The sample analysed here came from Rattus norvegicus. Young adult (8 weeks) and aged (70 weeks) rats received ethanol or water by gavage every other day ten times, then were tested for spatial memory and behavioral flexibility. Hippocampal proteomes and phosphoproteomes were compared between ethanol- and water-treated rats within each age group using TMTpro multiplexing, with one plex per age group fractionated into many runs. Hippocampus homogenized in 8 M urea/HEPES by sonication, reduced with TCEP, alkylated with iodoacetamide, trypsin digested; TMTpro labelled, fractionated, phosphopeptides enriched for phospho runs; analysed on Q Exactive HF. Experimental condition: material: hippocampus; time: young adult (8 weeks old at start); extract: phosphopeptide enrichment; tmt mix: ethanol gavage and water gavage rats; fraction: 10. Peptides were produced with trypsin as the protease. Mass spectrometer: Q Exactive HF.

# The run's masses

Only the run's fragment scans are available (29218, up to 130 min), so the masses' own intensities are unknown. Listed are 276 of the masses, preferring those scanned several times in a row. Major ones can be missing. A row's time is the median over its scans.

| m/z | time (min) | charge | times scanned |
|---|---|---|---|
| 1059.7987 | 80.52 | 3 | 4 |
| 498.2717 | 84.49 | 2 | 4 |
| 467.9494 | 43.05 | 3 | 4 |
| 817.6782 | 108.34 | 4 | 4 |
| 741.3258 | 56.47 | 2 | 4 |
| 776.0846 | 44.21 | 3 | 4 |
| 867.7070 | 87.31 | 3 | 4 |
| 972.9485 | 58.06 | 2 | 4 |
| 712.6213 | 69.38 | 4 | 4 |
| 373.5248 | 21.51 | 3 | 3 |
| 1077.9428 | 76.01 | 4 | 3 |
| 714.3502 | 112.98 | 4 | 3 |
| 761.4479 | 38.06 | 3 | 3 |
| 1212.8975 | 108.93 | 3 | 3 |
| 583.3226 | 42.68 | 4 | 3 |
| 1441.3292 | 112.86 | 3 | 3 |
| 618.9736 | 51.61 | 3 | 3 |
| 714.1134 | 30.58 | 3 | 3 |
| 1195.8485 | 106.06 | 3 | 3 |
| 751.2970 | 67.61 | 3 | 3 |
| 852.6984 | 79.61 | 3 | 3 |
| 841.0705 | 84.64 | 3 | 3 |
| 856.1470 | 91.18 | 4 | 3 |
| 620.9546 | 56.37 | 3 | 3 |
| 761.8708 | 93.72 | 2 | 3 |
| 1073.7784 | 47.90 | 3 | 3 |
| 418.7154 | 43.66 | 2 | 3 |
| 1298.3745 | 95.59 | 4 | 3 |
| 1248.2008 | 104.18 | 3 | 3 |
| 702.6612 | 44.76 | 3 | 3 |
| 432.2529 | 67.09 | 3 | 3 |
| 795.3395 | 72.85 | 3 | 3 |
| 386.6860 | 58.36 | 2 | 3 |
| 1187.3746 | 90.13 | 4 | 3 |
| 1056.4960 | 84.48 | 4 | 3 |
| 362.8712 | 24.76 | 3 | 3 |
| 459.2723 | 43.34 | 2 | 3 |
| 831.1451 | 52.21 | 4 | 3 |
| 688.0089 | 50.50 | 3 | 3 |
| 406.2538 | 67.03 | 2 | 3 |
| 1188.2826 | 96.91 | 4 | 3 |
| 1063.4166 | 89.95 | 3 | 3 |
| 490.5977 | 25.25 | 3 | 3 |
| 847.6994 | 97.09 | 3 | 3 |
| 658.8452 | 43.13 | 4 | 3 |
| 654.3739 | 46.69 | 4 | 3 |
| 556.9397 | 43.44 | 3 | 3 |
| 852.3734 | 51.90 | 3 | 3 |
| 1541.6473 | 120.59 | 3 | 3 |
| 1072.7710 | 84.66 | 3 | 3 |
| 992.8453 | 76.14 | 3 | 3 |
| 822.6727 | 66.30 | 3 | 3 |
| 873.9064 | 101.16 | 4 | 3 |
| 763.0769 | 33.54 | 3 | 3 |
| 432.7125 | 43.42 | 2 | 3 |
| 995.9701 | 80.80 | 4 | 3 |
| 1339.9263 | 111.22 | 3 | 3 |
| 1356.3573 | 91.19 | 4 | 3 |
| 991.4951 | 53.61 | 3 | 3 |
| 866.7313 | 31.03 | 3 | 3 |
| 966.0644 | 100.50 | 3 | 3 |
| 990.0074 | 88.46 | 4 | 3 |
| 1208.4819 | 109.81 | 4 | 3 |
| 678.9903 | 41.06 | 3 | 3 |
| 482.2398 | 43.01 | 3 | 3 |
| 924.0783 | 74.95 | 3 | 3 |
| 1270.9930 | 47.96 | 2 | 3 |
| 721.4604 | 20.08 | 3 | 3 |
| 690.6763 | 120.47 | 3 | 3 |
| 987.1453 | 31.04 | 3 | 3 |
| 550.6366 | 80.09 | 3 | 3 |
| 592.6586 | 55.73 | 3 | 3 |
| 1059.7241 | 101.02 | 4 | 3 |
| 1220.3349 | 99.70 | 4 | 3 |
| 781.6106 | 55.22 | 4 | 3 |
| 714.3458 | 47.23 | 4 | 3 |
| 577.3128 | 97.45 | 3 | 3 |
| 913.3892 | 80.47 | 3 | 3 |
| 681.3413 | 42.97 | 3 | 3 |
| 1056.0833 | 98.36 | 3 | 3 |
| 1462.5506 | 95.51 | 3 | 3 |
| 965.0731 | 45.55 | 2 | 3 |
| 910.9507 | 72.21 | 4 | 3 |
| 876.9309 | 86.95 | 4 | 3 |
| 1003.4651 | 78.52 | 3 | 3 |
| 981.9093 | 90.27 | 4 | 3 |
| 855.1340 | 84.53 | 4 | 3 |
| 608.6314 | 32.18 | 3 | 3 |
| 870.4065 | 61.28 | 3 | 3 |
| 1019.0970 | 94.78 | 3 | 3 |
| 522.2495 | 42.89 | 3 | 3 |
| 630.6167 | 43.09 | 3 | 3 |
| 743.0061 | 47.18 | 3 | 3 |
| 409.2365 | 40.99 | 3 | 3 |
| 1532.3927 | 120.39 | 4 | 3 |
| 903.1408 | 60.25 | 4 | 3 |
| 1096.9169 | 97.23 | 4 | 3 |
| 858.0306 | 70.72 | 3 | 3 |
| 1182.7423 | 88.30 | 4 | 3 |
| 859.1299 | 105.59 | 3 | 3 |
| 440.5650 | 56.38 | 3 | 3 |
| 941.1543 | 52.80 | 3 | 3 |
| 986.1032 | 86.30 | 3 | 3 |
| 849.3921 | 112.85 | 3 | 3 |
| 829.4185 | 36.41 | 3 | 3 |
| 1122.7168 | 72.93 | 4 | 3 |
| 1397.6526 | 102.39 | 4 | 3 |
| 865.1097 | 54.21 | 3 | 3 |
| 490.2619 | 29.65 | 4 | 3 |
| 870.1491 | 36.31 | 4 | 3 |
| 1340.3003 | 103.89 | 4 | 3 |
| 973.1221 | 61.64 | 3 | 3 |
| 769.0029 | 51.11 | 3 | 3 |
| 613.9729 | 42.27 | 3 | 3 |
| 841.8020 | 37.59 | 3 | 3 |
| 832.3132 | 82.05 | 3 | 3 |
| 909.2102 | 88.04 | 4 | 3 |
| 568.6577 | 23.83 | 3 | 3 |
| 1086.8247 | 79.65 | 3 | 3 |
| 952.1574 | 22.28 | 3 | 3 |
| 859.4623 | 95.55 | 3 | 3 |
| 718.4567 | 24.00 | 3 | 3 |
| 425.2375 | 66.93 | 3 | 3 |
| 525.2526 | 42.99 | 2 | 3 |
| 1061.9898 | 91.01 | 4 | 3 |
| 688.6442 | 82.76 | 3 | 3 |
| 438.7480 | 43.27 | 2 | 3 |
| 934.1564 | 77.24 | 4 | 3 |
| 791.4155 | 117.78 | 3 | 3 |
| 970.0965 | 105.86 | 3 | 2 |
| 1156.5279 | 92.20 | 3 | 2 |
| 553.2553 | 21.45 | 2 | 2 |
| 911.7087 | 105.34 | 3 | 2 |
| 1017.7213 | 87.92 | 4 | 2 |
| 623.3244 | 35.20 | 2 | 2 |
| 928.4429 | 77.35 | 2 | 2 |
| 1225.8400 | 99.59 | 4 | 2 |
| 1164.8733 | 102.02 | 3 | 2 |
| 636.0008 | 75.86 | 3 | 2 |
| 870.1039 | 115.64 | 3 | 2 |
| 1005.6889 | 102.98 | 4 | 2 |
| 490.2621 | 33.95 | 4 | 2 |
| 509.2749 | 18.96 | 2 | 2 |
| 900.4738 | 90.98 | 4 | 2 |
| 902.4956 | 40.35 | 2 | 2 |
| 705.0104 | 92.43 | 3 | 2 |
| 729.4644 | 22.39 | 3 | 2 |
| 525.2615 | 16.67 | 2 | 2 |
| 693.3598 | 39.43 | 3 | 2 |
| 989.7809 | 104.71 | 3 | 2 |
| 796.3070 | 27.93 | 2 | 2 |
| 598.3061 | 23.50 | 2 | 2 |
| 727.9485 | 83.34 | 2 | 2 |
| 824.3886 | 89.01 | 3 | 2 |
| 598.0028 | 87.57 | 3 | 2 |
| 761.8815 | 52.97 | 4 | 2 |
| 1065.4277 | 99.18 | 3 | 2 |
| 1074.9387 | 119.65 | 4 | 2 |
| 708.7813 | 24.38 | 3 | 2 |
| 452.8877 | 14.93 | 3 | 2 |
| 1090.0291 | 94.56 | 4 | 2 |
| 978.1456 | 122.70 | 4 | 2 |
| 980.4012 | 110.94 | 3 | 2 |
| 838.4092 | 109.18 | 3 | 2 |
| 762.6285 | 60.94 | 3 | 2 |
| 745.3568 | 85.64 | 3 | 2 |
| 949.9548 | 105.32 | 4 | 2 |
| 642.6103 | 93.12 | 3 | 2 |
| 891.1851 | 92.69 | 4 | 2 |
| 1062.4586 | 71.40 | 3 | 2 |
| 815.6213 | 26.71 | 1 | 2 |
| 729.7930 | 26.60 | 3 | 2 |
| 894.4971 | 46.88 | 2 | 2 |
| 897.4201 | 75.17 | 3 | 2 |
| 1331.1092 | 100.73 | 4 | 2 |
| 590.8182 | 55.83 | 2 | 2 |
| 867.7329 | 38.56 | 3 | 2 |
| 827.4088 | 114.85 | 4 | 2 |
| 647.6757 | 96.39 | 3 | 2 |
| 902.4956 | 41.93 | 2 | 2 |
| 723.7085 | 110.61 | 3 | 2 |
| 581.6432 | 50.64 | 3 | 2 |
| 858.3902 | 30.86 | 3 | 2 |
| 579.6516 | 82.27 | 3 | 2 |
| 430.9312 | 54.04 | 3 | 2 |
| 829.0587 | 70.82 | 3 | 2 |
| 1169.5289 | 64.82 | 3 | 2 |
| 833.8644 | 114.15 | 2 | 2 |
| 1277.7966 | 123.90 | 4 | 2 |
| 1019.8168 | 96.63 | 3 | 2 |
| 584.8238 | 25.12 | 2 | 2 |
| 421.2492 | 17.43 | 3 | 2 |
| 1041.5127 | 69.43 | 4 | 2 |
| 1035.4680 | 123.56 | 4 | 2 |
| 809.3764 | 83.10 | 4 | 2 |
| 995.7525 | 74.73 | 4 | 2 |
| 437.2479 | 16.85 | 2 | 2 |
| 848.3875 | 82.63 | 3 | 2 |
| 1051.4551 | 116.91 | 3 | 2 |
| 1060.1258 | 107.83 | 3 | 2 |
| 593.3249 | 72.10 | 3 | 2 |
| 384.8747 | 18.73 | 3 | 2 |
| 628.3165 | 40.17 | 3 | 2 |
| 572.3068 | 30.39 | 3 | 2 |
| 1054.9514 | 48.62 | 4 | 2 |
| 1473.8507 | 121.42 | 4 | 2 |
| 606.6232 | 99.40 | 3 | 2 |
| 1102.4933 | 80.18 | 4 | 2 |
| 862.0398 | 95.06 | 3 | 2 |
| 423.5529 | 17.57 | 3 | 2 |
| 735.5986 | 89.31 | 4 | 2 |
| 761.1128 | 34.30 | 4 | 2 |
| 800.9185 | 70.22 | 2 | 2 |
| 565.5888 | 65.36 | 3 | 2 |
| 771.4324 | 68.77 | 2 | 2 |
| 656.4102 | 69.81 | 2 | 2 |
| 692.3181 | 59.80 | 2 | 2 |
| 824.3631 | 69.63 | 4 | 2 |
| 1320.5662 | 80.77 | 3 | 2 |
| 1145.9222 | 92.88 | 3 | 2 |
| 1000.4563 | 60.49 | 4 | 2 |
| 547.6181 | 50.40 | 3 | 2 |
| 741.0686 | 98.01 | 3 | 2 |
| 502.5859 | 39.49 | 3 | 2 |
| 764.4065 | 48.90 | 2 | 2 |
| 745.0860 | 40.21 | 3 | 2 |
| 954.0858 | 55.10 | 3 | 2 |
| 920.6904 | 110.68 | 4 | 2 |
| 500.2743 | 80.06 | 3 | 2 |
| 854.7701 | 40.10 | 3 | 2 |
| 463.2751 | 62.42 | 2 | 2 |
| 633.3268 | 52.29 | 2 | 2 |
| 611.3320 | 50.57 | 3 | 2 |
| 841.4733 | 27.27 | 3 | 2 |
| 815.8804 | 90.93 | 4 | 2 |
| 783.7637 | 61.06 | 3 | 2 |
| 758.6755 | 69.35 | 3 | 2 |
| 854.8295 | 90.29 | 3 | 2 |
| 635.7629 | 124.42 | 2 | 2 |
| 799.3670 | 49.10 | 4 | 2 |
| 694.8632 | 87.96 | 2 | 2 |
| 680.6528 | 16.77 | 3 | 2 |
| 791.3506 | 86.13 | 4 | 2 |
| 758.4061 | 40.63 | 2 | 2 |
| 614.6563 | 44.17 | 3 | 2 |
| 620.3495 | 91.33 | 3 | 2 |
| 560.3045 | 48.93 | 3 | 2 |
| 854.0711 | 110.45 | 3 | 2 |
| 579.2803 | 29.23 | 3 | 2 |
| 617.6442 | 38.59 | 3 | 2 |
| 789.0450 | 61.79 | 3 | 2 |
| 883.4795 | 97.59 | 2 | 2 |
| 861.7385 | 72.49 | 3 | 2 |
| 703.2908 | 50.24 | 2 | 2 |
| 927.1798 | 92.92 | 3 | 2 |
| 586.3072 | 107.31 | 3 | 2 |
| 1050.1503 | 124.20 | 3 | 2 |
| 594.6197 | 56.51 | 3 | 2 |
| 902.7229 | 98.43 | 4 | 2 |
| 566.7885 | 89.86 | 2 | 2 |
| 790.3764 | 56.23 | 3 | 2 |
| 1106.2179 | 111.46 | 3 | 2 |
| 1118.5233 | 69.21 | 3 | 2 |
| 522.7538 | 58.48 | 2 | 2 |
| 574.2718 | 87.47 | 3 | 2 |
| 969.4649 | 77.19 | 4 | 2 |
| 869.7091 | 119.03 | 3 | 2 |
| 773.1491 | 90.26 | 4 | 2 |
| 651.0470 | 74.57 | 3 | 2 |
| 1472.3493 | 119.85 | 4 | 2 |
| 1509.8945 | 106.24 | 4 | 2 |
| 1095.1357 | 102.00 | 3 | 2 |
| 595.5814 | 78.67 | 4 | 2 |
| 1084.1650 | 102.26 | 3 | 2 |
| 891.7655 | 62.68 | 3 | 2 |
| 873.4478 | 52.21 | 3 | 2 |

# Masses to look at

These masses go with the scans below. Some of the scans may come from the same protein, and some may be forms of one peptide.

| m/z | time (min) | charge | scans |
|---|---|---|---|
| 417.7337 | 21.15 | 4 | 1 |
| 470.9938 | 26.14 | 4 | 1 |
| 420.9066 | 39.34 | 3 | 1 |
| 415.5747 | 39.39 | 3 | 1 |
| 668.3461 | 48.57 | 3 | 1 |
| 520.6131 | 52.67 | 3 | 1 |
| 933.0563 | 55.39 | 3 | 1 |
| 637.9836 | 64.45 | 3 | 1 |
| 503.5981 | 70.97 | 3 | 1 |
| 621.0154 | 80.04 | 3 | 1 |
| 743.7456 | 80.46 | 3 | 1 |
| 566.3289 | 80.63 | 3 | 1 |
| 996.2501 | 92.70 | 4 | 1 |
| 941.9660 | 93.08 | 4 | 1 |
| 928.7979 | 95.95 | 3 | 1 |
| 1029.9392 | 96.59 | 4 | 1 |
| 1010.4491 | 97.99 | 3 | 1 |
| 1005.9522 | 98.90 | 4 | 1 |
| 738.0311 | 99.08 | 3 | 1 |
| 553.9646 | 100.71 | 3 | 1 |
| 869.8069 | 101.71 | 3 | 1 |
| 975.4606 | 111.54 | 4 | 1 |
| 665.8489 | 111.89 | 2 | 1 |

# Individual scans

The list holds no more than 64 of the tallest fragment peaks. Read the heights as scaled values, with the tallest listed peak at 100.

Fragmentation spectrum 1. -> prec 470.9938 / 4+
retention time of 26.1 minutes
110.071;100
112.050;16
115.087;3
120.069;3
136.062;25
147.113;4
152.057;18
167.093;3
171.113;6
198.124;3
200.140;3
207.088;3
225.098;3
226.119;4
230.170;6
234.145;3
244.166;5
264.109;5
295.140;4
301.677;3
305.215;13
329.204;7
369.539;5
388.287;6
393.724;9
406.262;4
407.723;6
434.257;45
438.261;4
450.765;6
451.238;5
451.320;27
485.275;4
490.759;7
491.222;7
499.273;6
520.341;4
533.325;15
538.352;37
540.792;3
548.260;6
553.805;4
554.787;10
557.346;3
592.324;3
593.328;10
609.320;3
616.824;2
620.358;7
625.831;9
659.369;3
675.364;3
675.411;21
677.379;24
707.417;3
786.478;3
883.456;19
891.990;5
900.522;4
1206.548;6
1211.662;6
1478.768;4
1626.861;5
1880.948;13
Matched peaks: 451.320: y1 +K(tmtpro), 538.352: y2 +S, 675.411: y3 +H, 900.522: y5 +PQ, 450.765: y5 2+, 434.257: b1 +(tmtpro)-E, 533.325: b2 +V, 620.358: b3 +S, 677.379: b4 +G, 407.723: b5 2+ +H, 491.222: b6 2+ +S(ph), 1206.548: b8 +PQ, 520.341: y2-H2O, 329.204: y3-H2O 2+, 393.724: y4-NH3 2+, 485.275: y6-H3PO4 2+, 553.805: y7-H3PO4 2+, 625.831: y9-H3PO4 2+, 675.364: y10-H3PO4 2+, 659.369: b4-H2O, 883.456: b6-H3PO4, 490.759: b7-H3PO4 2+, 554.787: b8-H3PO4 2+, 406.262: a1, 1880.948: precursor, 198.124: PQ-CO internal, 207.088: HS-H2O internal, 225.098: HS internal, 226.119: PQ internal, 110.071: imm(H), 305.215: cleaved tag
Putative peptide: (tmtpro)-EVSGHS(ph)PQHSK(tmtpro) - 0.99

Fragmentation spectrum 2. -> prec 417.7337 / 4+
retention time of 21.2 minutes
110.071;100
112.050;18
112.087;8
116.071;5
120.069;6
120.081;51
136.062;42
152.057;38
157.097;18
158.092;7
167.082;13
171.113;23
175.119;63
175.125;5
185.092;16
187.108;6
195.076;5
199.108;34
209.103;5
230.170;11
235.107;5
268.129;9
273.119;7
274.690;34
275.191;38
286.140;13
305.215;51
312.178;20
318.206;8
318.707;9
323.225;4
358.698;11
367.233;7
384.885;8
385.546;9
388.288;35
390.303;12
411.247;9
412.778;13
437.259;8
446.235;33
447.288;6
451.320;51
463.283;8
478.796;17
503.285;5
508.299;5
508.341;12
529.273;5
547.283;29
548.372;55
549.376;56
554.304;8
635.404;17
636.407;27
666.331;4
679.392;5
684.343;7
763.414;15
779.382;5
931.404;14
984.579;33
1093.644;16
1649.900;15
Matched peaks: 175.119: y1 +R, 446.235: y4 +GVD, 547.283: y5 +T, 684.343: y6 +H, 931.404: y8 +SC(cam), 412.778: b2 2+ +(tmtpro)-K(tmtpro)S, 984.579: b3 +C(cam), 158.092: y1-NH3, 273.119: y2-NH3, 529.273: y5-H2O, 666.331: y6-H2O, 110.071: imm(H), 112.087: imm(R-NH3), 305.215: cleaved tag
Putative peptide: (tmtpro)-K(tmtpro)SC(cam)HTGVDR - 0.99

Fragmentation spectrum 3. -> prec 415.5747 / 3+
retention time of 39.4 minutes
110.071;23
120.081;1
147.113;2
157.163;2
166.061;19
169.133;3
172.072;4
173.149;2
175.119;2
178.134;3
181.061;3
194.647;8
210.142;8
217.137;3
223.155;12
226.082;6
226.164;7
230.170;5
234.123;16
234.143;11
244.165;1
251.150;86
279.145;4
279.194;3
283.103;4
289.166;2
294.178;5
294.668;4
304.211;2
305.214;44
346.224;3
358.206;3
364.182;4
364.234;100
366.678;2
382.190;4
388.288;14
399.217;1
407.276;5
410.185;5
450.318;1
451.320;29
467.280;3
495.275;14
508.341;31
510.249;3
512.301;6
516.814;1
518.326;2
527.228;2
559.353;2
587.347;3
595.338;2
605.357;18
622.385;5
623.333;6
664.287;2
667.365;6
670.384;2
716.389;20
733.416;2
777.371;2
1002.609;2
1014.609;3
Matched peaks: 451.320: y1 +K(tmtpro), 226.164: y1 2+, 508.341: y2 +G, 622.385: y3 +N, 251.150: b2 +IH, 364.234: b3 +L, 495.275: b4 +M, 623.333: b5 +Q, 605.357: y3-NH3, 733.416: y4-NH3, 346.224: b3-H2O, 777.371: b7-NH3, 223.155: a2, 467.280: a4, 595.338: a5, 172.072: NG internal, 382.190: HLM internal, 510.249: HLMQ internal, 110.071: imm(H), 305.214: cleaved tag
Putative peptide: IHLMQNGK(tmtpro) - 0.99

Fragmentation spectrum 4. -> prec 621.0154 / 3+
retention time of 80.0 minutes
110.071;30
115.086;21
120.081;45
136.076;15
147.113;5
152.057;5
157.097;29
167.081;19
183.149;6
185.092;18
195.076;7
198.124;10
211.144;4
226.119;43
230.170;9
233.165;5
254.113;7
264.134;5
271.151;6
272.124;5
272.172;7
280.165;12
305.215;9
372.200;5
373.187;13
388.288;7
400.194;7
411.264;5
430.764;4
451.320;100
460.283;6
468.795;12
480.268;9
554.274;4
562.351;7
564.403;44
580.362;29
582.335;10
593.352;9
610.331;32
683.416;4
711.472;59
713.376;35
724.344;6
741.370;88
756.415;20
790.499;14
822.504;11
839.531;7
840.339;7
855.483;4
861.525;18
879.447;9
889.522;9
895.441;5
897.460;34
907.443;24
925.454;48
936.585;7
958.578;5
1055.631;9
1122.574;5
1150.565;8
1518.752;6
Matched peaks: none made
Putative peptide: none found

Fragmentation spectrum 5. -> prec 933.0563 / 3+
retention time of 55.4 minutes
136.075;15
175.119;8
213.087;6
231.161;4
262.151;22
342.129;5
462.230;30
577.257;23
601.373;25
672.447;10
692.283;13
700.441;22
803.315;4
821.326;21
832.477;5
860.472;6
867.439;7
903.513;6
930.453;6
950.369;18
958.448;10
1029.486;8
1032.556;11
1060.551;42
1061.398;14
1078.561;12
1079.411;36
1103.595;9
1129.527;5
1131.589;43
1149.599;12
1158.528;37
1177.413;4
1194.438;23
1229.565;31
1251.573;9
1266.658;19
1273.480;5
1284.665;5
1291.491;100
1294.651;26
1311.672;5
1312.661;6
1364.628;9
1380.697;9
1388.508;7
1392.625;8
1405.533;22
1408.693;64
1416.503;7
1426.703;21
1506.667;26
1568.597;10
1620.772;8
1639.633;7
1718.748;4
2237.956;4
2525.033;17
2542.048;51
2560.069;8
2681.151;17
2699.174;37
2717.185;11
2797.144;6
Matched peaks: 175.119: y1 +R, 262.151: y2 +S, 462.230: y4 +AE, 577.257: y5 +D, 692.283: y6 +D, 821.326: y7 +E, 950.369: y8 +E, 1079.411: y9 +E, 1194.438: y10 +D, 1291.491: y11 +P, 1405.533: y12 +N, 1568.597: y13 +Y, 1639.633: y14 +A, 231.161: b1 2+ +(tmtpro)-R, 958.448: b5, 1029.486: b6 +A, 1158.528: b7 +E, 1229.565: b8 +A, 1392.625: b9 +Y, 1506.667: b10 +N, 1718.748: b12 +PD, 803.315: y7-H2O, 1061.398: y9-H2O, 1177.413: y10-NH3, 1273.480: y11-H2O, 1388.508: y12-NH3, 601.373: b3-H3PO4, 700.441: b4-H3PO4, 860.472: b5-H3PO4, 1060.551: b7-H3PO4, 1131.589: b8-H3PO4, 1294.651: b9-H3PO4, 1408.693: b10-H3PO4, 1620.772: b12-H3PO4, 2237.956: b17-H3PO4, 930.453: a5, 1364.628: a9, 2797.144: precursor, 213.087: PD internal, 342.129: PDE internal, 136.075: imm(Y)
Putative peptide: (tmtpro)-RAS(ph)VC(cam)AEAYNPDEEEDDAESR - 0.99

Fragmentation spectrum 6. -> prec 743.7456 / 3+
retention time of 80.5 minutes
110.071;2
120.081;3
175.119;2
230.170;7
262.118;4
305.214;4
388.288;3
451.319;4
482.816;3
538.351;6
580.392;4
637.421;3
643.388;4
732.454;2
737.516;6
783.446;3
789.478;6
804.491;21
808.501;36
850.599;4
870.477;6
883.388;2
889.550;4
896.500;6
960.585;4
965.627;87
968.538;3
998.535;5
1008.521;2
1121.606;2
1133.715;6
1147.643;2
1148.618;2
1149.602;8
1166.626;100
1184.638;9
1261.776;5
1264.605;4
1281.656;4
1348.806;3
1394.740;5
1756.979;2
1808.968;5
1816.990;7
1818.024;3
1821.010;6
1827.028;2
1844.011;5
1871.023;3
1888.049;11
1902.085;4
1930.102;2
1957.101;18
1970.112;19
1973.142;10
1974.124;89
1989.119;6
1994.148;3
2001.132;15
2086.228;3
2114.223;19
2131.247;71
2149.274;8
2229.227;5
Matched peaks: none made
Putative peptide: unassigned

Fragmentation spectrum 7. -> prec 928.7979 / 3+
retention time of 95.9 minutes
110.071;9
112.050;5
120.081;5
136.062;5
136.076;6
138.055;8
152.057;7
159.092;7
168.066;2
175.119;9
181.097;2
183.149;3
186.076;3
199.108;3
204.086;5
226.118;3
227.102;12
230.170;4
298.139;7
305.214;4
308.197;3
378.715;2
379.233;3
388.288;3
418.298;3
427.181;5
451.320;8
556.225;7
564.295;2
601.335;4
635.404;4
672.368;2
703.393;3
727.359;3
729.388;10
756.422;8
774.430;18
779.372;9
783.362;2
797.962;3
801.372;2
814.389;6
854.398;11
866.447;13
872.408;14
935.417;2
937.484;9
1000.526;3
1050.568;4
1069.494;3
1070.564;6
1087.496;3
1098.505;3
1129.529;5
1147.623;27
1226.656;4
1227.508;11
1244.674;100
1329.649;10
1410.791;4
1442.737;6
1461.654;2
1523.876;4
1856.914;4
Matched peaks: 175.119: y1 +R, 601.335: y5, 672.368: y6 +A, 729.388: y7 +G, 866.447: y8 +H, 937.484: y9 +A, 1050.568: y10 +I, 1147.623: y11 +P, 1244.674: y12 +P, 418.298: b1 +(tmtpro)-I, 801.372: b4 +S(ph)ES, 872.408: b5 +A, 1098.505: b7 +PE, 1226.656: y12-H2O, 703.393: b4-H3PO4, 783.362: b4-H2O, 774.430: b5-H3PO4, 854.398: b5-H2O, 1000.526: b7-H3PO4, 1329.649: b10-H3PO4, 1442.737: b11-H3PO4, 199.108: PE-CO internal, 226.118: GAP internal, 227.102: PE internal, 298.139: APE internal, 308.197: LPP internal, 379.233: PPIA internal, 427.181: PEAE internal, 556.225: PEAEE internal, 110.071: imm(H), 305.214: cleaved tag
Putative peptide: (tmtpro)-IS(ph)ESAPEAEELPPIAHGAPITDR - 0.95

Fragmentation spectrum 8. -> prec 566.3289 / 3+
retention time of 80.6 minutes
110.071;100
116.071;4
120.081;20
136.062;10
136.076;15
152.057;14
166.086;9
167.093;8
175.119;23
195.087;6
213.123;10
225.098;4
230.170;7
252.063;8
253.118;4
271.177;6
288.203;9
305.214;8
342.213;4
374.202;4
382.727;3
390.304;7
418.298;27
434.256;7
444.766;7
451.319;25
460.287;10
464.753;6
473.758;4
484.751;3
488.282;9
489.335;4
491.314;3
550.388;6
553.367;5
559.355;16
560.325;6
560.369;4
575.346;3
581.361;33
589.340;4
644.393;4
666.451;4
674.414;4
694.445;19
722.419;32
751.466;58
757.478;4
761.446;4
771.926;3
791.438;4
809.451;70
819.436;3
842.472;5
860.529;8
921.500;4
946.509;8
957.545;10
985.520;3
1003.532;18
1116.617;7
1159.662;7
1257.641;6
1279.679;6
Matched peaks: 175.119: y1 +R, 288.203: y2 +I, 460.287: y4 +TA, 559.355: y5 +V, 722.419: y6 +Y, 809.451: y7 +S, 946.509: y8 +H, 473.758: y8 2+, 1003.532: y9 +G, 1116.617: y10 +L, 1279.679: y11 +Y, 418.298: b1 +(tmtpro)-L, 581.361: b2 +Y, 694.445: b3 +L, 751.466: b4 +G, 444.766: b5 2+ +H, 488.282: b6 2+ +S, 271.177: y2-NH3, 342.213: y3-NH3, 791.438: y7-H2O, 464.753: y8-H2O 2+, 985.520: y9-H2O, 957.545: b6-H2O, 390.304: a1, 553.367: a2, 666.451: a3, 560.325: precursor-H2O 3+, 167.093: GH-CO internal, 195.087: GH internal, 225.098: HS internal, 110.071: imm(H), 136.076: imm(Y), 305.214: cleaved tag
Putative peptide: (tmtpro)-LYLGHSYVTAIR - 0.99

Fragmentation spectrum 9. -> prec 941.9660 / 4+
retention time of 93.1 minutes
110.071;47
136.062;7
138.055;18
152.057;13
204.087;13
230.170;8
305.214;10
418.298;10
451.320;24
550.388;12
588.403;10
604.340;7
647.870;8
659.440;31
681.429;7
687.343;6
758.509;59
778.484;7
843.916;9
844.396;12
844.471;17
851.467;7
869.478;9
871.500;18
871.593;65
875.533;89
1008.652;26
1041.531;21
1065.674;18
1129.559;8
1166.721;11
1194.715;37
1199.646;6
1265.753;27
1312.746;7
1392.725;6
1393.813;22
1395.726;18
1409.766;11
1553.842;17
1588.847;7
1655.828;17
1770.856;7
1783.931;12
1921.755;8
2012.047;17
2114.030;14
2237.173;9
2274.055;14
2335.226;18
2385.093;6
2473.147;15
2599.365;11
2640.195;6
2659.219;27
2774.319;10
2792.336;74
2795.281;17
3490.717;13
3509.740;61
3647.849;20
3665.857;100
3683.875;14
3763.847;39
Matched peaks: 451.320: y1 +K(tmtpro), 550.388: y2 +V, 681.429: y3 +M, 778.484: y4 +P, 875.533: y5 +P, 1392.725: y9, 418.298: b1 +(tmtpro)-L, 588.403: b3 +GL, 659.440: b4 +A, 758.509: b5 +V, 871.593: b6 +I, 1008.652: b7 +H, 1065.674: b8 +G, 1194.715: b9 +E, 1265.753: b10 +A, 1393.813: b11 +Q, 1553.842: b12 +C(cam), 1783.931: b14 +TE, 2012.047: b16 +LD, 1129.559: b18 2+ +MD, 647.870: y9-H3PO4 2+, 1409.766: y10-H3PO4, 1655.828: y12-H3PO4, 1770.856: y13-H3PO4, 2114.030: y16-H3PO4, 2274.055: y17-H3PO4, 2473.147: y19-H3PO4, 2659.219: y21-H3PO4, 2792.336: b23-H3PO4, 1166.721: a9, 110.071: imm(H), 305.214: cleaved tag
Putative peptide: (tmtpro)-LGLAVIHGEAQC(cam)TELDMDDGRHS(ph)PPMVK(tmtpro) - 0.99

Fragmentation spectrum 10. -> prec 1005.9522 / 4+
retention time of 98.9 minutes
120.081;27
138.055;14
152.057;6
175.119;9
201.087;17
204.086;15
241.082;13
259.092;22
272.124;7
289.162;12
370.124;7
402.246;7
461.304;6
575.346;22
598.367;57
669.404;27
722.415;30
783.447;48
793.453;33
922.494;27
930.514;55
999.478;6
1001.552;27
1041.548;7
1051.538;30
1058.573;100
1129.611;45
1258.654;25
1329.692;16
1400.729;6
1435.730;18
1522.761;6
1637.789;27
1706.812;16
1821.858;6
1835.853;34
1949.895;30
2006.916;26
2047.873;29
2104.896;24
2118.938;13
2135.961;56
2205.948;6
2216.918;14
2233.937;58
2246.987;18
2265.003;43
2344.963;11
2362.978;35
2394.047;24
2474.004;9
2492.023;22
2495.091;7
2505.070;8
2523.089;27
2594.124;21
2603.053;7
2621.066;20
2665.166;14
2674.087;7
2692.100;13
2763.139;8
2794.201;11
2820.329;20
Matched peaks: 175.119: y1 +R, 289.162: y2 +N, 402.246: y3 +I, 598.367: y5 +PV, 669.404: y6 +A, 783.447: y7 +N, 930.514: y8 +F, 1001.552: y9 +A, 1058.573: y10 +G, 1129.611: y11 +A, 1258.654: y12 +E, 1329.692: y13 +A, 1400.729: y14 +A, 461.304: b2 +(tmtpro)-GV, 575.346: b3 +N, 722.415: b4 +F, 793.453: b5 +A, 922.494: b6 +E, 1051.538: b7 +E, 1435.730: b10 +PMR, 1522.761: b11 +S, 1637.789: b12 +D, 2047.873: b15 +S(ph)EN, 2104.896: b16 +G, 2233.937: b17 +E, 2362.978: b18 +E, 2492.023: b19 +E, 2621.066: b20 +E, 2692.100: b21 +A, 2763.139: b22 +A, 1041.548: y10-NH3, 1706.812: b13-H3PO4, 1835.853: b14-H3PO4, 1949.895: b15-H3PO4, 2006.916: b16-H3PO4, 2135.961: b17-H3PO4, 2216.918: b17-NH3, 2265.003: b18-H3PO4, 2344.963: b18-H2O, 2394.047: b19-H3PO4, 2474.004: b19-H2O, 2523.089: b20-H3PO4, 2603.053: b20-H2O, 2594.124: b21-H3PO4, 2674.087: b21-H2O, 2665.166: b22-H3PO4, 2794.201: b23-H3PO4, 2205.948: a17, 201.087: AE internal, 241.082: EE-H2O internal, 259.092: EE internal, 272.124: EAA internal, 120.081: imm(F)
Putative peptide: (tmtpro)-GVNFAEEPMRSDS(ph)ENGEEEEAAEAGAFNAPVINR - 0.98

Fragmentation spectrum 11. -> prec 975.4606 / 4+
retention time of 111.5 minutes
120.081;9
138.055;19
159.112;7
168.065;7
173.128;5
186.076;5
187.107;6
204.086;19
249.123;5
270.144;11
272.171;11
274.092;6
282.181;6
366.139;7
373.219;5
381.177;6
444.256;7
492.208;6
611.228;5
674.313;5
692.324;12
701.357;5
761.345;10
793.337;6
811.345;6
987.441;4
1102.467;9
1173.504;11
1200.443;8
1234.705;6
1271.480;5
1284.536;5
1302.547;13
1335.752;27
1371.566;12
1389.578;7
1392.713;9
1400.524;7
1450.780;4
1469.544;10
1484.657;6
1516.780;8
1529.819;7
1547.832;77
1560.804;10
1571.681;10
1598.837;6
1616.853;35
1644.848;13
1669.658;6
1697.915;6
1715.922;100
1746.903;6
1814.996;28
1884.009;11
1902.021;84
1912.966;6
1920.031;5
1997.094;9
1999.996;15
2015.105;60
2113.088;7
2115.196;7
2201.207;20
Matched peaks: none made
Putative peptide: none found

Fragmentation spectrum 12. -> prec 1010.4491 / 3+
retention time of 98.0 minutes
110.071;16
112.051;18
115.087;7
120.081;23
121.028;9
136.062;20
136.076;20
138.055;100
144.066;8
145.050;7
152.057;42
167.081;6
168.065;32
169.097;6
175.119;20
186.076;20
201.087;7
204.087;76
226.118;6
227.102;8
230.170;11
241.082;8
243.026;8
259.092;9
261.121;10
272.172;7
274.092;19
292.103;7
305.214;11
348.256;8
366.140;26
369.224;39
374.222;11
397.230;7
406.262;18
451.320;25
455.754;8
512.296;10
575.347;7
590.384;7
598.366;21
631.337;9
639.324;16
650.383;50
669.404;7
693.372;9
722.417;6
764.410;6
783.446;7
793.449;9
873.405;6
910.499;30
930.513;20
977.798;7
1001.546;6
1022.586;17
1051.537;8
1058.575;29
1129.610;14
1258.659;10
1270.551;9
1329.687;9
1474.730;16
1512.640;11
Relative to scan 10, the neutral mass is about 991.45 Da lighter. The peaks in common include scan 10's b3, b4, b5 and b7.
Matched peaks: 575.347: b3 +(tmtpro)-GVN, 722.417: b4 +F, 793.449: b5 +A, 1051.537: b7 +EE, 120.081: imm(F), 305.214: cleaved tag
Putative peptide: (tmtpro)-GVNFAEEPMRSDSENGEEEEAAEAGA - 0.60

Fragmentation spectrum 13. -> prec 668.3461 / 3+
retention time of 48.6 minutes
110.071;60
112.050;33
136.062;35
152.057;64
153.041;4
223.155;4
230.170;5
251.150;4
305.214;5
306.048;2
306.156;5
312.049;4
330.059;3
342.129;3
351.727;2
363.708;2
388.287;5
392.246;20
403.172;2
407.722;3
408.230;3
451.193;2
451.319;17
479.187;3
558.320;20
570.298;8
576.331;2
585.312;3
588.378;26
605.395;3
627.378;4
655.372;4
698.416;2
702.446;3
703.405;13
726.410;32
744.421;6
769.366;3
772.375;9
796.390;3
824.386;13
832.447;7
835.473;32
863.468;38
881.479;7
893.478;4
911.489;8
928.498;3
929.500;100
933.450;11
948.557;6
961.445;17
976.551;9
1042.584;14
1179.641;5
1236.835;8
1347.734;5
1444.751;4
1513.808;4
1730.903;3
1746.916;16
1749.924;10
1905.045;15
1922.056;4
Matched peaks: 451.319: y1 +K(tmtpro), 588.378: y2 +H, 703.405: y3 +D, 832.447: y4 +E, 929.500: y5 +P, 1042.584: y6 +L, 1179.641: y7 +H, 1347.734: y9 +PA, 392.246: b1 +(tmtpro)-S, 824.386: b5, 961.445: b6 +H, 407.722: y4-H2O 2+, 911.489: y5-H2O, 1513.808: y11-H3PO4, 558.320: b3-H3PO4, 655.372: b4-H3PO4, 726.410: b5-H3PO4, 863.468: b6-H3PO4, 976.551: b7-H3PO4, 796.390: a5, 933.450: a6, 223.155: HL-CO internal, 251.150: HL internal, 306.156: PAH internal, 342.129: PED internal, 479.187: PEDH internal, 110.071: imm(H), 305.214: cleaved tag
Putative peptide: (tmtpro)-SPS(ph)PAHLPEDHK(tmtpro) - 0.99

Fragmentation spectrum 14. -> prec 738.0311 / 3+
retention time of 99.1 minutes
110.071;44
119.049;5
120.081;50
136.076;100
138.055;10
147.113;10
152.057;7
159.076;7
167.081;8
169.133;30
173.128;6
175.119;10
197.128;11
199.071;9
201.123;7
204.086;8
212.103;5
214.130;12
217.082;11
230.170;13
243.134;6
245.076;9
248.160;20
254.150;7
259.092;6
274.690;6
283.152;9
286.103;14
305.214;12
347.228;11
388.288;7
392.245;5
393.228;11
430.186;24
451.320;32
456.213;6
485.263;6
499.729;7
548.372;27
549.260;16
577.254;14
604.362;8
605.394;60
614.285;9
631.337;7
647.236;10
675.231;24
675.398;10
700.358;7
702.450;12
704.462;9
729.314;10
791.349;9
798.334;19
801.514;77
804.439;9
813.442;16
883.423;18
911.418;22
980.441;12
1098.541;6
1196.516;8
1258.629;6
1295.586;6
Matched peaks: 451.320: y1 +K(tmtpro), 548.372: y2 +P, 274.690: y2 2+, 605.394: y3 +G, 704.462: y4 +V, 801.514: y5 +P, 614.285: b3 +(tmtpro)-S(ph)AA, 729.314: b4 +D, 631.337: b4-H3PO4, 798.334: b5-H3PO4, 911.418: b6-H3PO4, 254.150: PVG internal, 305.214: cleaved tag
Putative peptide: (tmtpro)-S(ph)AADS(ph)ISESVPVGPK(tmtpro) - 0.99

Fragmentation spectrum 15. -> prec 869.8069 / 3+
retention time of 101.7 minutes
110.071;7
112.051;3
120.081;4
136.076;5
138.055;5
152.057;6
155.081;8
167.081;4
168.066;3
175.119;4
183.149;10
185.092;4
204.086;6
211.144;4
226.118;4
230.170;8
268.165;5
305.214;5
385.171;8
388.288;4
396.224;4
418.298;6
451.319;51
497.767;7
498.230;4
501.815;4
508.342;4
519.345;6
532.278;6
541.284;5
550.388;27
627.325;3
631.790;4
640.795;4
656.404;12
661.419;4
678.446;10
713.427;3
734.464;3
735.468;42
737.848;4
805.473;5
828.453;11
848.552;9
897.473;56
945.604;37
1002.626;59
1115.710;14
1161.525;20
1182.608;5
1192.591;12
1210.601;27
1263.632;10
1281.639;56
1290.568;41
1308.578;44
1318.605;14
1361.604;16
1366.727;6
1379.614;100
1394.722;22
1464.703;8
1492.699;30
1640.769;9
Matched peaks: 451.319: y1 +K(tmtpro), 550.388: y2 +V, 678.446: y3 +Q, 735.468: y4 +G, 848.552: y5 +L, 945.604: y6 +P, 1002.626: y7 +G, 501.815: y7 2+, 1115.710: y8 +I, 418.298: b1 +(tmtpro)-L, 519.345: b2 +T, 656.404: b3 +H, 713.427: b4 +G, 828.453: b5 +D, 498.230: b6 2+ +S(ph), 1308.578: b9 +PSE, 1379.614: b10 +A, 1492.699: b11 +L, 661.419: y3-NH3, 897.473: b6-H3PO4, 497.767: b7-H3PO4 2+, 1161.525: b8-H2O, 541.284: b8-H3PO4 2+, 1210.601: b9-H3PO4, 1290.568: b9-H2O, 1281.639: b10-H3PO4, 1361.604: b10-H2O, 1394.722: b11-H3PO4, 737.848: b11-H2O 2+, 1464.703: a11, 155.081: GP internal, 167.081: PS-H2O internal, 183.149: PL-CO internal, 185.092: PS internal, 211.144: PL internal, 268.165: IGP internal, 385.171: PSEA internal, 396.224: PLGQ internal, 110.071: imm(H), 305.214: cleaved tag
Putative peptide: (tmtpro)-LTHGDS(ph)PSEALIGPLGQVK(tmtpro) - 0.99

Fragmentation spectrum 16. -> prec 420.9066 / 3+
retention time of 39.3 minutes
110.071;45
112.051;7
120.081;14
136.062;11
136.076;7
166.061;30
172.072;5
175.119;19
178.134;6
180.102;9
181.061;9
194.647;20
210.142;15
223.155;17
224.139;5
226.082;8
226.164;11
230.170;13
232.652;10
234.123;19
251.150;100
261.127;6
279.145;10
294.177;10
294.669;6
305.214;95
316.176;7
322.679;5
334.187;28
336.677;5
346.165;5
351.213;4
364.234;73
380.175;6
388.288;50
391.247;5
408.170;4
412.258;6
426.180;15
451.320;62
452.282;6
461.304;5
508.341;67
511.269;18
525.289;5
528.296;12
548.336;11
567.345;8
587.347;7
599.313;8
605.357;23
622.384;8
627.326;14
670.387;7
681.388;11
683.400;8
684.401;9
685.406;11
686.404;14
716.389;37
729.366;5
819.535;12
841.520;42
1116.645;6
Relative to scan 3, this peptide measures about 16.00 Da heavier. Recurring here: scan 3's b2, b3, y1, y1 2+, y2 and y3. Shifted by that mass: that scan's b4 to 511.269.
Matched peaks: 451.320: y1 +K(tmtpro), 226.164: y1 2+, 508.341: y2 +G, 622.384: y3 +N, 251.150: b2 +IH, 364.234: b3 +L, 511.269: b4 +M(ox), 605.357: y3-NH3, 223.155: a2, 110.071: imm(H), 305.214: cleaved tag
Putative peptide: IHLM(ox)QNGK(tmtpro) - 0.99

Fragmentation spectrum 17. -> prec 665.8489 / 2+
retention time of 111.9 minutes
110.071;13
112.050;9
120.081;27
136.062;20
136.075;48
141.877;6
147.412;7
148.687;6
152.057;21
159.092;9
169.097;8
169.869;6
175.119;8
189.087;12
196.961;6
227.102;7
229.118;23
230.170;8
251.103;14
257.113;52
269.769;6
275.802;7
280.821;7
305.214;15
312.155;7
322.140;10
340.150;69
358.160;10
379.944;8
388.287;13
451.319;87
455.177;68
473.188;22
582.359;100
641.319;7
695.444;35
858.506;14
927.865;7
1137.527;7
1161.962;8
Matched peaks: none made
Putative peptide: no confident match

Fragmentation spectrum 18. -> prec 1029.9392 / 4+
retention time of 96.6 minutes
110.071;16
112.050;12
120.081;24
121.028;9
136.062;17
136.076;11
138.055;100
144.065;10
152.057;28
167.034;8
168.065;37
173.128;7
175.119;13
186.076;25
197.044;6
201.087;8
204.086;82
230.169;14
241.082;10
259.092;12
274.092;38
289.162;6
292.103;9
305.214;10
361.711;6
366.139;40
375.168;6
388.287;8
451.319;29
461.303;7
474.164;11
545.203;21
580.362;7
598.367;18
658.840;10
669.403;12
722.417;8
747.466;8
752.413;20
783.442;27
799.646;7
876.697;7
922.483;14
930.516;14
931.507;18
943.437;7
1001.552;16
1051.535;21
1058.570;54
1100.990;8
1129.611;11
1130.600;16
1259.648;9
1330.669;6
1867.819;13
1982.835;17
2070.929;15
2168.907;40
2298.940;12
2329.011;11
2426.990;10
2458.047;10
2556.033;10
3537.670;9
Relative to scan 10, this peptide measures about 95.95 Da heavier. Shared peaks include that scan's y2, y5, y6, y7, y8, y9, y10 and y11.
Matched peaks: 175.119: y1 +R, 289.162: y2 +N, 598.367: y5 +PVI, 669.403: y6 +A, 783.442: y7 +N, 930.516: y8 +F, 1001.552: y9 +A, 1058.570: y10 +G, 1129.611: y11 +A, 461.303: b2 +(tmtpro)-GV, 722.417: b4 +NF, 1051.535: b7 +AEE, 2070.929: y20-NH3, 120.081: imm(F), 305.214: cleaved tag
Putative peptide: (tmtpro)-GVNFAEEPM(ox)RS(ph)DS(ph)ENGEEEEAAEAGAFNAPVINR - 0.90

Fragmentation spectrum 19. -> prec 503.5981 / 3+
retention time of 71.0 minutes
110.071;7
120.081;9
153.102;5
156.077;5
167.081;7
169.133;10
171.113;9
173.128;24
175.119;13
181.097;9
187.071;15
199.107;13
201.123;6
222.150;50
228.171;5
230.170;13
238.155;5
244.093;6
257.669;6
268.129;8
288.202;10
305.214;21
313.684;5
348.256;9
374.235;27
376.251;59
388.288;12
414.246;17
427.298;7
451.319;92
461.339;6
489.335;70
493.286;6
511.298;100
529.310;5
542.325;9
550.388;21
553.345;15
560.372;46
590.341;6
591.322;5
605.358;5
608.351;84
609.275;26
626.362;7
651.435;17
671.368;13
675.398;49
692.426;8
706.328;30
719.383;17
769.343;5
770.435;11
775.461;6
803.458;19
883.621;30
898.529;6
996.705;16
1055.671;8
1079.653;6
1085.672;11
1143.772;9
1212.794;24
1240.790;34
Matched peaks: 175.119: y1 +R, 288.202: y2 +L, 609.275: y5 +PGS(ph), 706.328: y6 +P, 376.251: b1 +(tmtpro)-A, 489.335: b2 +L, 560.372: b3 +A, 675.398: b4 +D, 803.458: b5 +Q, 414.246: y4-H3PO4, 511.298: y5-H3PO4, 608.351: y6-H3PO4, 348.256: a1, 461.339: a2, 775.461: a5, 187.071: AD internal, 244.093: DQ internal, 305.214: cleaved tag
Putative peptide: (tmtpro)-ALADQPPGS(ph)LR - 0.99

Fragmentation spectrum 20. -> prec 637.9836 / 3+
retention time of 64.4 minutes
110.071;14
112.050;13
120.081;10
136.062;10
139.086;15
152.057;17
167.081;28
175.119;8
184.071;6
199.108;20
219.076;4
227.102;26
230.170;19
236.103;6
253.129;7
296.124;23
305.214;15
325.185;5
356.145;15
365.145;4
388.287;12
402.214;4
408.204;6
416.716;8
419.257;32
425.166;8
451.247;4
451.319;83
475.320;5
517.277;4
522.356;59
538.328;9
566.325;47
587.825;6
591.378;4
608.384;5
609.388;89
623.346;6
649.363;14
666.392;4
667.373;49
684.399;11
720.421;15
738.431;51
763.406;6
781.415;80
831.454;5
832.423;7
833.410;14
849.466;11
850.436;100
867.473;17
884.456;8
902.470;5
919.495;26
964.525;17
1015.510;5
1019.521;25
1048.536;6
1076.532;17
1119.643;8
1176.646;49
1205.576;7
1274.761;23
Matched peaks: 451.319: y1 +K(tmtpro), 522.356: y2 +A, 609.388: y3 +S, 738.431: y4 +E, 867.473: y5 +E, 964.525: y6 +P, 419.257: b1 +(tmtpro)-N, 566.325: b2 +F, 667.373: b3 +T, 781.415: b4 +N, 591.378: y3-H2O, 720.421: y4-H2O, 849.466: y5-H2O, 517.277: y7-H3PO4 2+, 649.363: b3-H2O, 763.406: b4-H2O, 850.436: b5-H3PO4, 1076.532: b7-H3PO4, 1205.576: b8-H3PO4, 538.328: a2, 199.108: PE-CO internal, 227.102: PE internal, 356.145: PEE internal, 120.081: imm(F), 305.214: cleaved tag
Putative peptide: (tmtpro)-NFTNS(ph)PEESAK(tmtpro) - 0.99

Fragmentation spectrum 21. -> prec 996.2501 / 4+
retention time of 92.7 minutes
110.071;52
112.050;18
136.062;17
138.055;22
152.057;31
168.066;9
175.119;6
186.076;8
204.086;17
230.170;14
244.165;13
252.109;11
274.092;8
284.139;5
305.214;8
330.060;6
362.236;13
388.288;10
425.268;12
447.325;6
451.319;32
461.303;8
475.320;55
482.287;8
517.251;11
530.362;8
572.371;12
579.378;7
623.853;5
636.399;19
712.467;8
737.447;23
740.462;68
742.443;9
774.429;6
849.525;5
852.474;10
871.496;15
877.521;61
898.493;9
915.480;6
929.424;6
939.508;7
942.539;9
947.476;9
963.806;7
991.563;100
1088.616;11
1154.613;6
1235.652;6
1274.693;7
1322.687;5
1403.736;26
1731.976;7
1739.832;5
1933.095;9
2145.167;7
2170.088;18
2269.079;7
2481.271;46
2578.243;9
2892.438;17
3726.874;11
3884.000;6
Matched peaks: 451.319: y1 +K(tmtpro), 579.378: y2 +Q, 636.399: y3 +G, 737.447: y4 +T, 852.474: y5 +D, 939.508: y6 +S, 362.236: b1 +(tmtpro)-G, 475.320: b2 +L, 572.371: b3 +P, 740.462: b5 +PA, 877.521: b6 +H, 991.563: b7 +N, 1088.616: b8 +P, 1274.693: b9 +W, 1403.736: b10 +E, 1933.095: b12 +PK(tmtpro), 2145.167: b14 +PD, 1235.652: y10-H3PO4, 1322.687: y11-H3PO4, 1739.832: y14-H3PO4, 2481.271: y18-H3PO4, 447.325: a2, 712.467: a5, 849.525: a6, 252.109: HN internal, 284.139: PW internal, 517.251: PPAHN internal, 530.362: PK(tmtpro) internal, 742.443: PK(tmtpro)PD internal, 942.539: PWEPK(tmtpro) internal, 110.071: imm(H), 305.214: cleaved tag
Putative peptide: (tmtpro)-GLPPAHNPWEPK(tmtpro)PDWAC(cam)SGS(ph)LGSDTGQK(tmtpro) - 0.70; else (tmtpro)-GLPPAHNPWEPK(tmtpro)PDWAC(cam)S(ph)GSLGSDTGQK(tmtpro) - 0.20; else (tmtpro)-GLPPAHNPWEPK(tmtpro)PDWAC(cam)SGSLGS(ph)DTGQK(tmtpro) - 0.05
Same sequence; the site is what is uncertain.

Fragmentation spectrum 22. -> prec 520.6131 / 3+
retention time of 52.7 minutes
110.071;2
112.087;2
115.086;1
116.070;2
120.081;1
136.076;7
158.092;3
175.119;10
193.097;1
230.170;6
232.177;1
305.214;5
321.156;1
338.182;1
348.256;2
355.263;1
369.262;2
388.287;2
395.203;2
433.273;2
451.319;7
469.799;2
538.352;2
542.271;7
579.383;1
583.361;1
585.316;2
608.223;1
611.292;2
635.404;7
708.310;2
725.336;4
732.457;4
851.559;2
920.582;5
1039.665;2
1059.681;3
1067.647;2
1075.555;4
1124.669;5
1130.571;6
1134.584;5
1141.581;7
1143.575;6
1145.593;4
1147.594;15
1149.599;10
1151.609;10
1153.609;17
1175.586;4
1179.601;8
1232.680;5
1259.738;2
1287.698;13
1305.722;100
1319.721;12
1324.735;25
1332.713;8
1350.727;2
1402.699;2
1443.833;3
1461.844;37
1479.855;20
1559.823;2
Matched peaks: 175.119: y1 +R, 338.182: y2 +Y, 395.203: y3 +G, 542.271: y4 +F, 369.262: b1 2+ +(tmtpro)-K(tmtpro), 851.559: b2 +N, 158.092: y1-NH3, 321.156: y2-NH3, 611.292: y5-H3PO4, 725.336: y6-H3PO4, 920.582: b3-H3PO4, 1067.647: b4-H3PO4, 1124.669: b5-H3PO4, 1559.823: precursor, 112.087: imm(R-NH3), 120.081: imm(F), 136.076: imm(Y), 305.214: cleaved tag
Putative peptide: (tmtpro)-K(tmtpro)NS(ph)FGYR - 0.98

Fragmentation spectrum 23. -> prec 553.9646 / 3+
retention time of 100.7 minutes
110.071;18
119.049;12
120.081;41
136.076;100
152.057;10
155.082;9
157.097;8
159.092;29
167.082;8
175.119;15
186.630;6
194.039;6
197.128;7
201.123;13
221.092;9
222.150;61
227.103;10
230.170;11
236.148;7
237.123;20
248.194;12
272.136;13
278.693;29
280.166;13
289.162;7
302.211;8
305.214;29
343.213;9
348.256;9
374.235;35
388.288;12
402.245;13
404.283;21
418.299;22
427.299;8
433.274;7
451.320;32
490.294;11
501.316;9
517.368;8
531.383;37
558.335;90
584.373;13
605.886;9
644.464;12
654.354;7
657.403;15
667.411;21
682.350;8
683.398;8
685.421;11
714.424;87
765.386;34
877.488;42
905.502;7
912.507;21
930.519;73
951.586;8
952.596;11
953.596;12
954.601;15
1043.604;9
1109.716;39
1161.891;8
Matched peaks: 175.119: y1 +R, 289.162: y2 +N, 402.245: y3 +L, 501.316: y4 +V, 558.335: y5 +G, 657.403: y6 +V, 714.424: y7 +G, 877.488: y8 +Y, 682.350: b3 +(tmtpro)-S(ph)PL, 272.136: y2-NH3, 584.373: b3-H3PO4, 685.421: b4-H3PO4, 765.386: b4-H2O, 905.502: b6-H3PO4, 654.354: a3, 136.076: imm(Y), 305.214: cleaved tag
Putative peptide: (tmtpro)-S(ph)PLTYGVGVLNR - 0.99

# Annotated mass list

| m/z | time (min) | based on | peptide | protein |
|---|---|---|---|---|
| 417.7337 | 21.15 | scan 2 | (tmtpro)-K(tmtpro)SC(cam)HTGVDR | Tf |
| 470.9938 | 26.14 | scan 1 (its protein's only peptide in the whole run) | (tmtpro)-EVSGHS(ph)PQHSK(tmtpro) | Sharpin (rests on one peptide) |
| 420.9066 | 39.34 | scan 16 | IHLM(ox)QNGK(tmtpro) | Syt1 (or a close relative) |
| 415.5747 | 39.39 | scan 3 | IHLMQNGK(tmtpro) | Syt1 (or a close relative) |
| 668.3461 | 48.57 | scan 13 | (tmtpro)-SPS(ph)PAHLPEDHK(tmtpro) | Larp4b |
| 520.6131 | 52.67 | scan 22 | (tmtpro)-K(tmtpro)NS(ph)FGYR | Larp4b |
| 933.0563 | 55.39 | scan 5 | (tmtpro)-RAS(ph)VC(cam)AEAYNPDEEEDDAESR | Prkar2b |
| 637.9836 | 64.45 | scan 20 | (tmtpro)-NFTNS(ph)PEESAK(tmtpro) | Impact |
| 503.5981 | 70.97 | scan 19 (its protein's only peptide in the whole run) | (tmtpro)-ALADQPPGS(ph)LR | Ncbp2as2 (rests on one peptide) |
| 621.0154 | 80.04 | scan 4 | unassigned | - |
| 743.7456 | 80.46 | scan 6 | unassigned | - |
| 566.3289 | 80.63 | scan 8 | (tmtpro)-LYLGHSYVTAIR | Tf |
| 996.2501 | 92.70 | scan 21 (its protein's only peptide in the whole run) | (tmtpro)-GLPPAHNPWEPK(tmtpro)PDWAC(cam)SGS(ph)LGSDTGQK(tmtpro) (site uncertain) | Nherf2 (rests on one peptide) |
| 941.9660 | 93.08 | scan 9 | (tmtpro)-LGLAVIHGEAQC(cam)TELDMDDGRHS(ph)PPMVK(tmtpro) | Prpsap1 |
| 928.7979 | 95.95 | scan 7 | (tmtpro)-IS(ph)ESAPEAEELPPIAHGAPITDR | Impact |
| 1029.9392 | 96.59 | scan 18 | (tmtpro)-GVNFAEEPM(ox)RS(ph)DS(ph)ENGEEEEAAEAGAFNAPVINR | Prkar2b |
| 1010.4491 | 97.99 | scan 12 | (tmtpro)-GVNFAEEPMRSDSENGEEEEAAEAGA (uncertain) | Prkar2b, if the peptide is right |
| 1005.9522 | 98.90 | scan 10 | (tmtpro)-GVNFAEEPMRSDS(ph)ENGEEEEAAEAGAFNAPVINR | Prkar2b |
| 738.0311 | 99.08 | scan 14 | (tmtpro)-S(ph)AADS(ph)ISESVPVGPK(tmtpro) | Usp5 |
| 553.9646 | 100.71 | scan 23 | (tmtpro)-S(ph)PLTYGVGVLNR | Hspa12a |
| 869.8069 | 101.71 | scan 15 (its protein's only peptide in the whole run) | (tmtpro)-LTHGDS(ph)PSEALIGPLGQVK(tmtpro) | Esyt1 (rests on one peptide) |
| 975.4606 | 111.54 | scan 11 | unassigned | - |
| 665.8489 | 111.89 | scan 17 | unassigned | - |

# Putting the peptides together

- Scans 2 and 8: 2 peptides of Serotransferrin (Tf, P12346). These scans cover residues 332-343 and 469-477 of its 698 residues.
- Scans 5, 10 and 18: 2 peptides of cAMP-dependent protein kinase type II-beta regulatory subunit (Prkar2b, P12369). These scans cover residues 73-106 and 110-130 of its 416 residues. Scan 12 may belong here too.
- Scans 7 and 20: 2 peptides of Protein IMPACT (Impact, Q5GFD9). These scans cover residues 158-180 and 291-301 of its 317 residues.
- Scans 13 and 22: 2 peptides of La ribonucleoprotein 4B (Larp4b, A0A8I6AUI4). These scans cover residues 1470-1476 and 1573-1584 of its 1712 residues.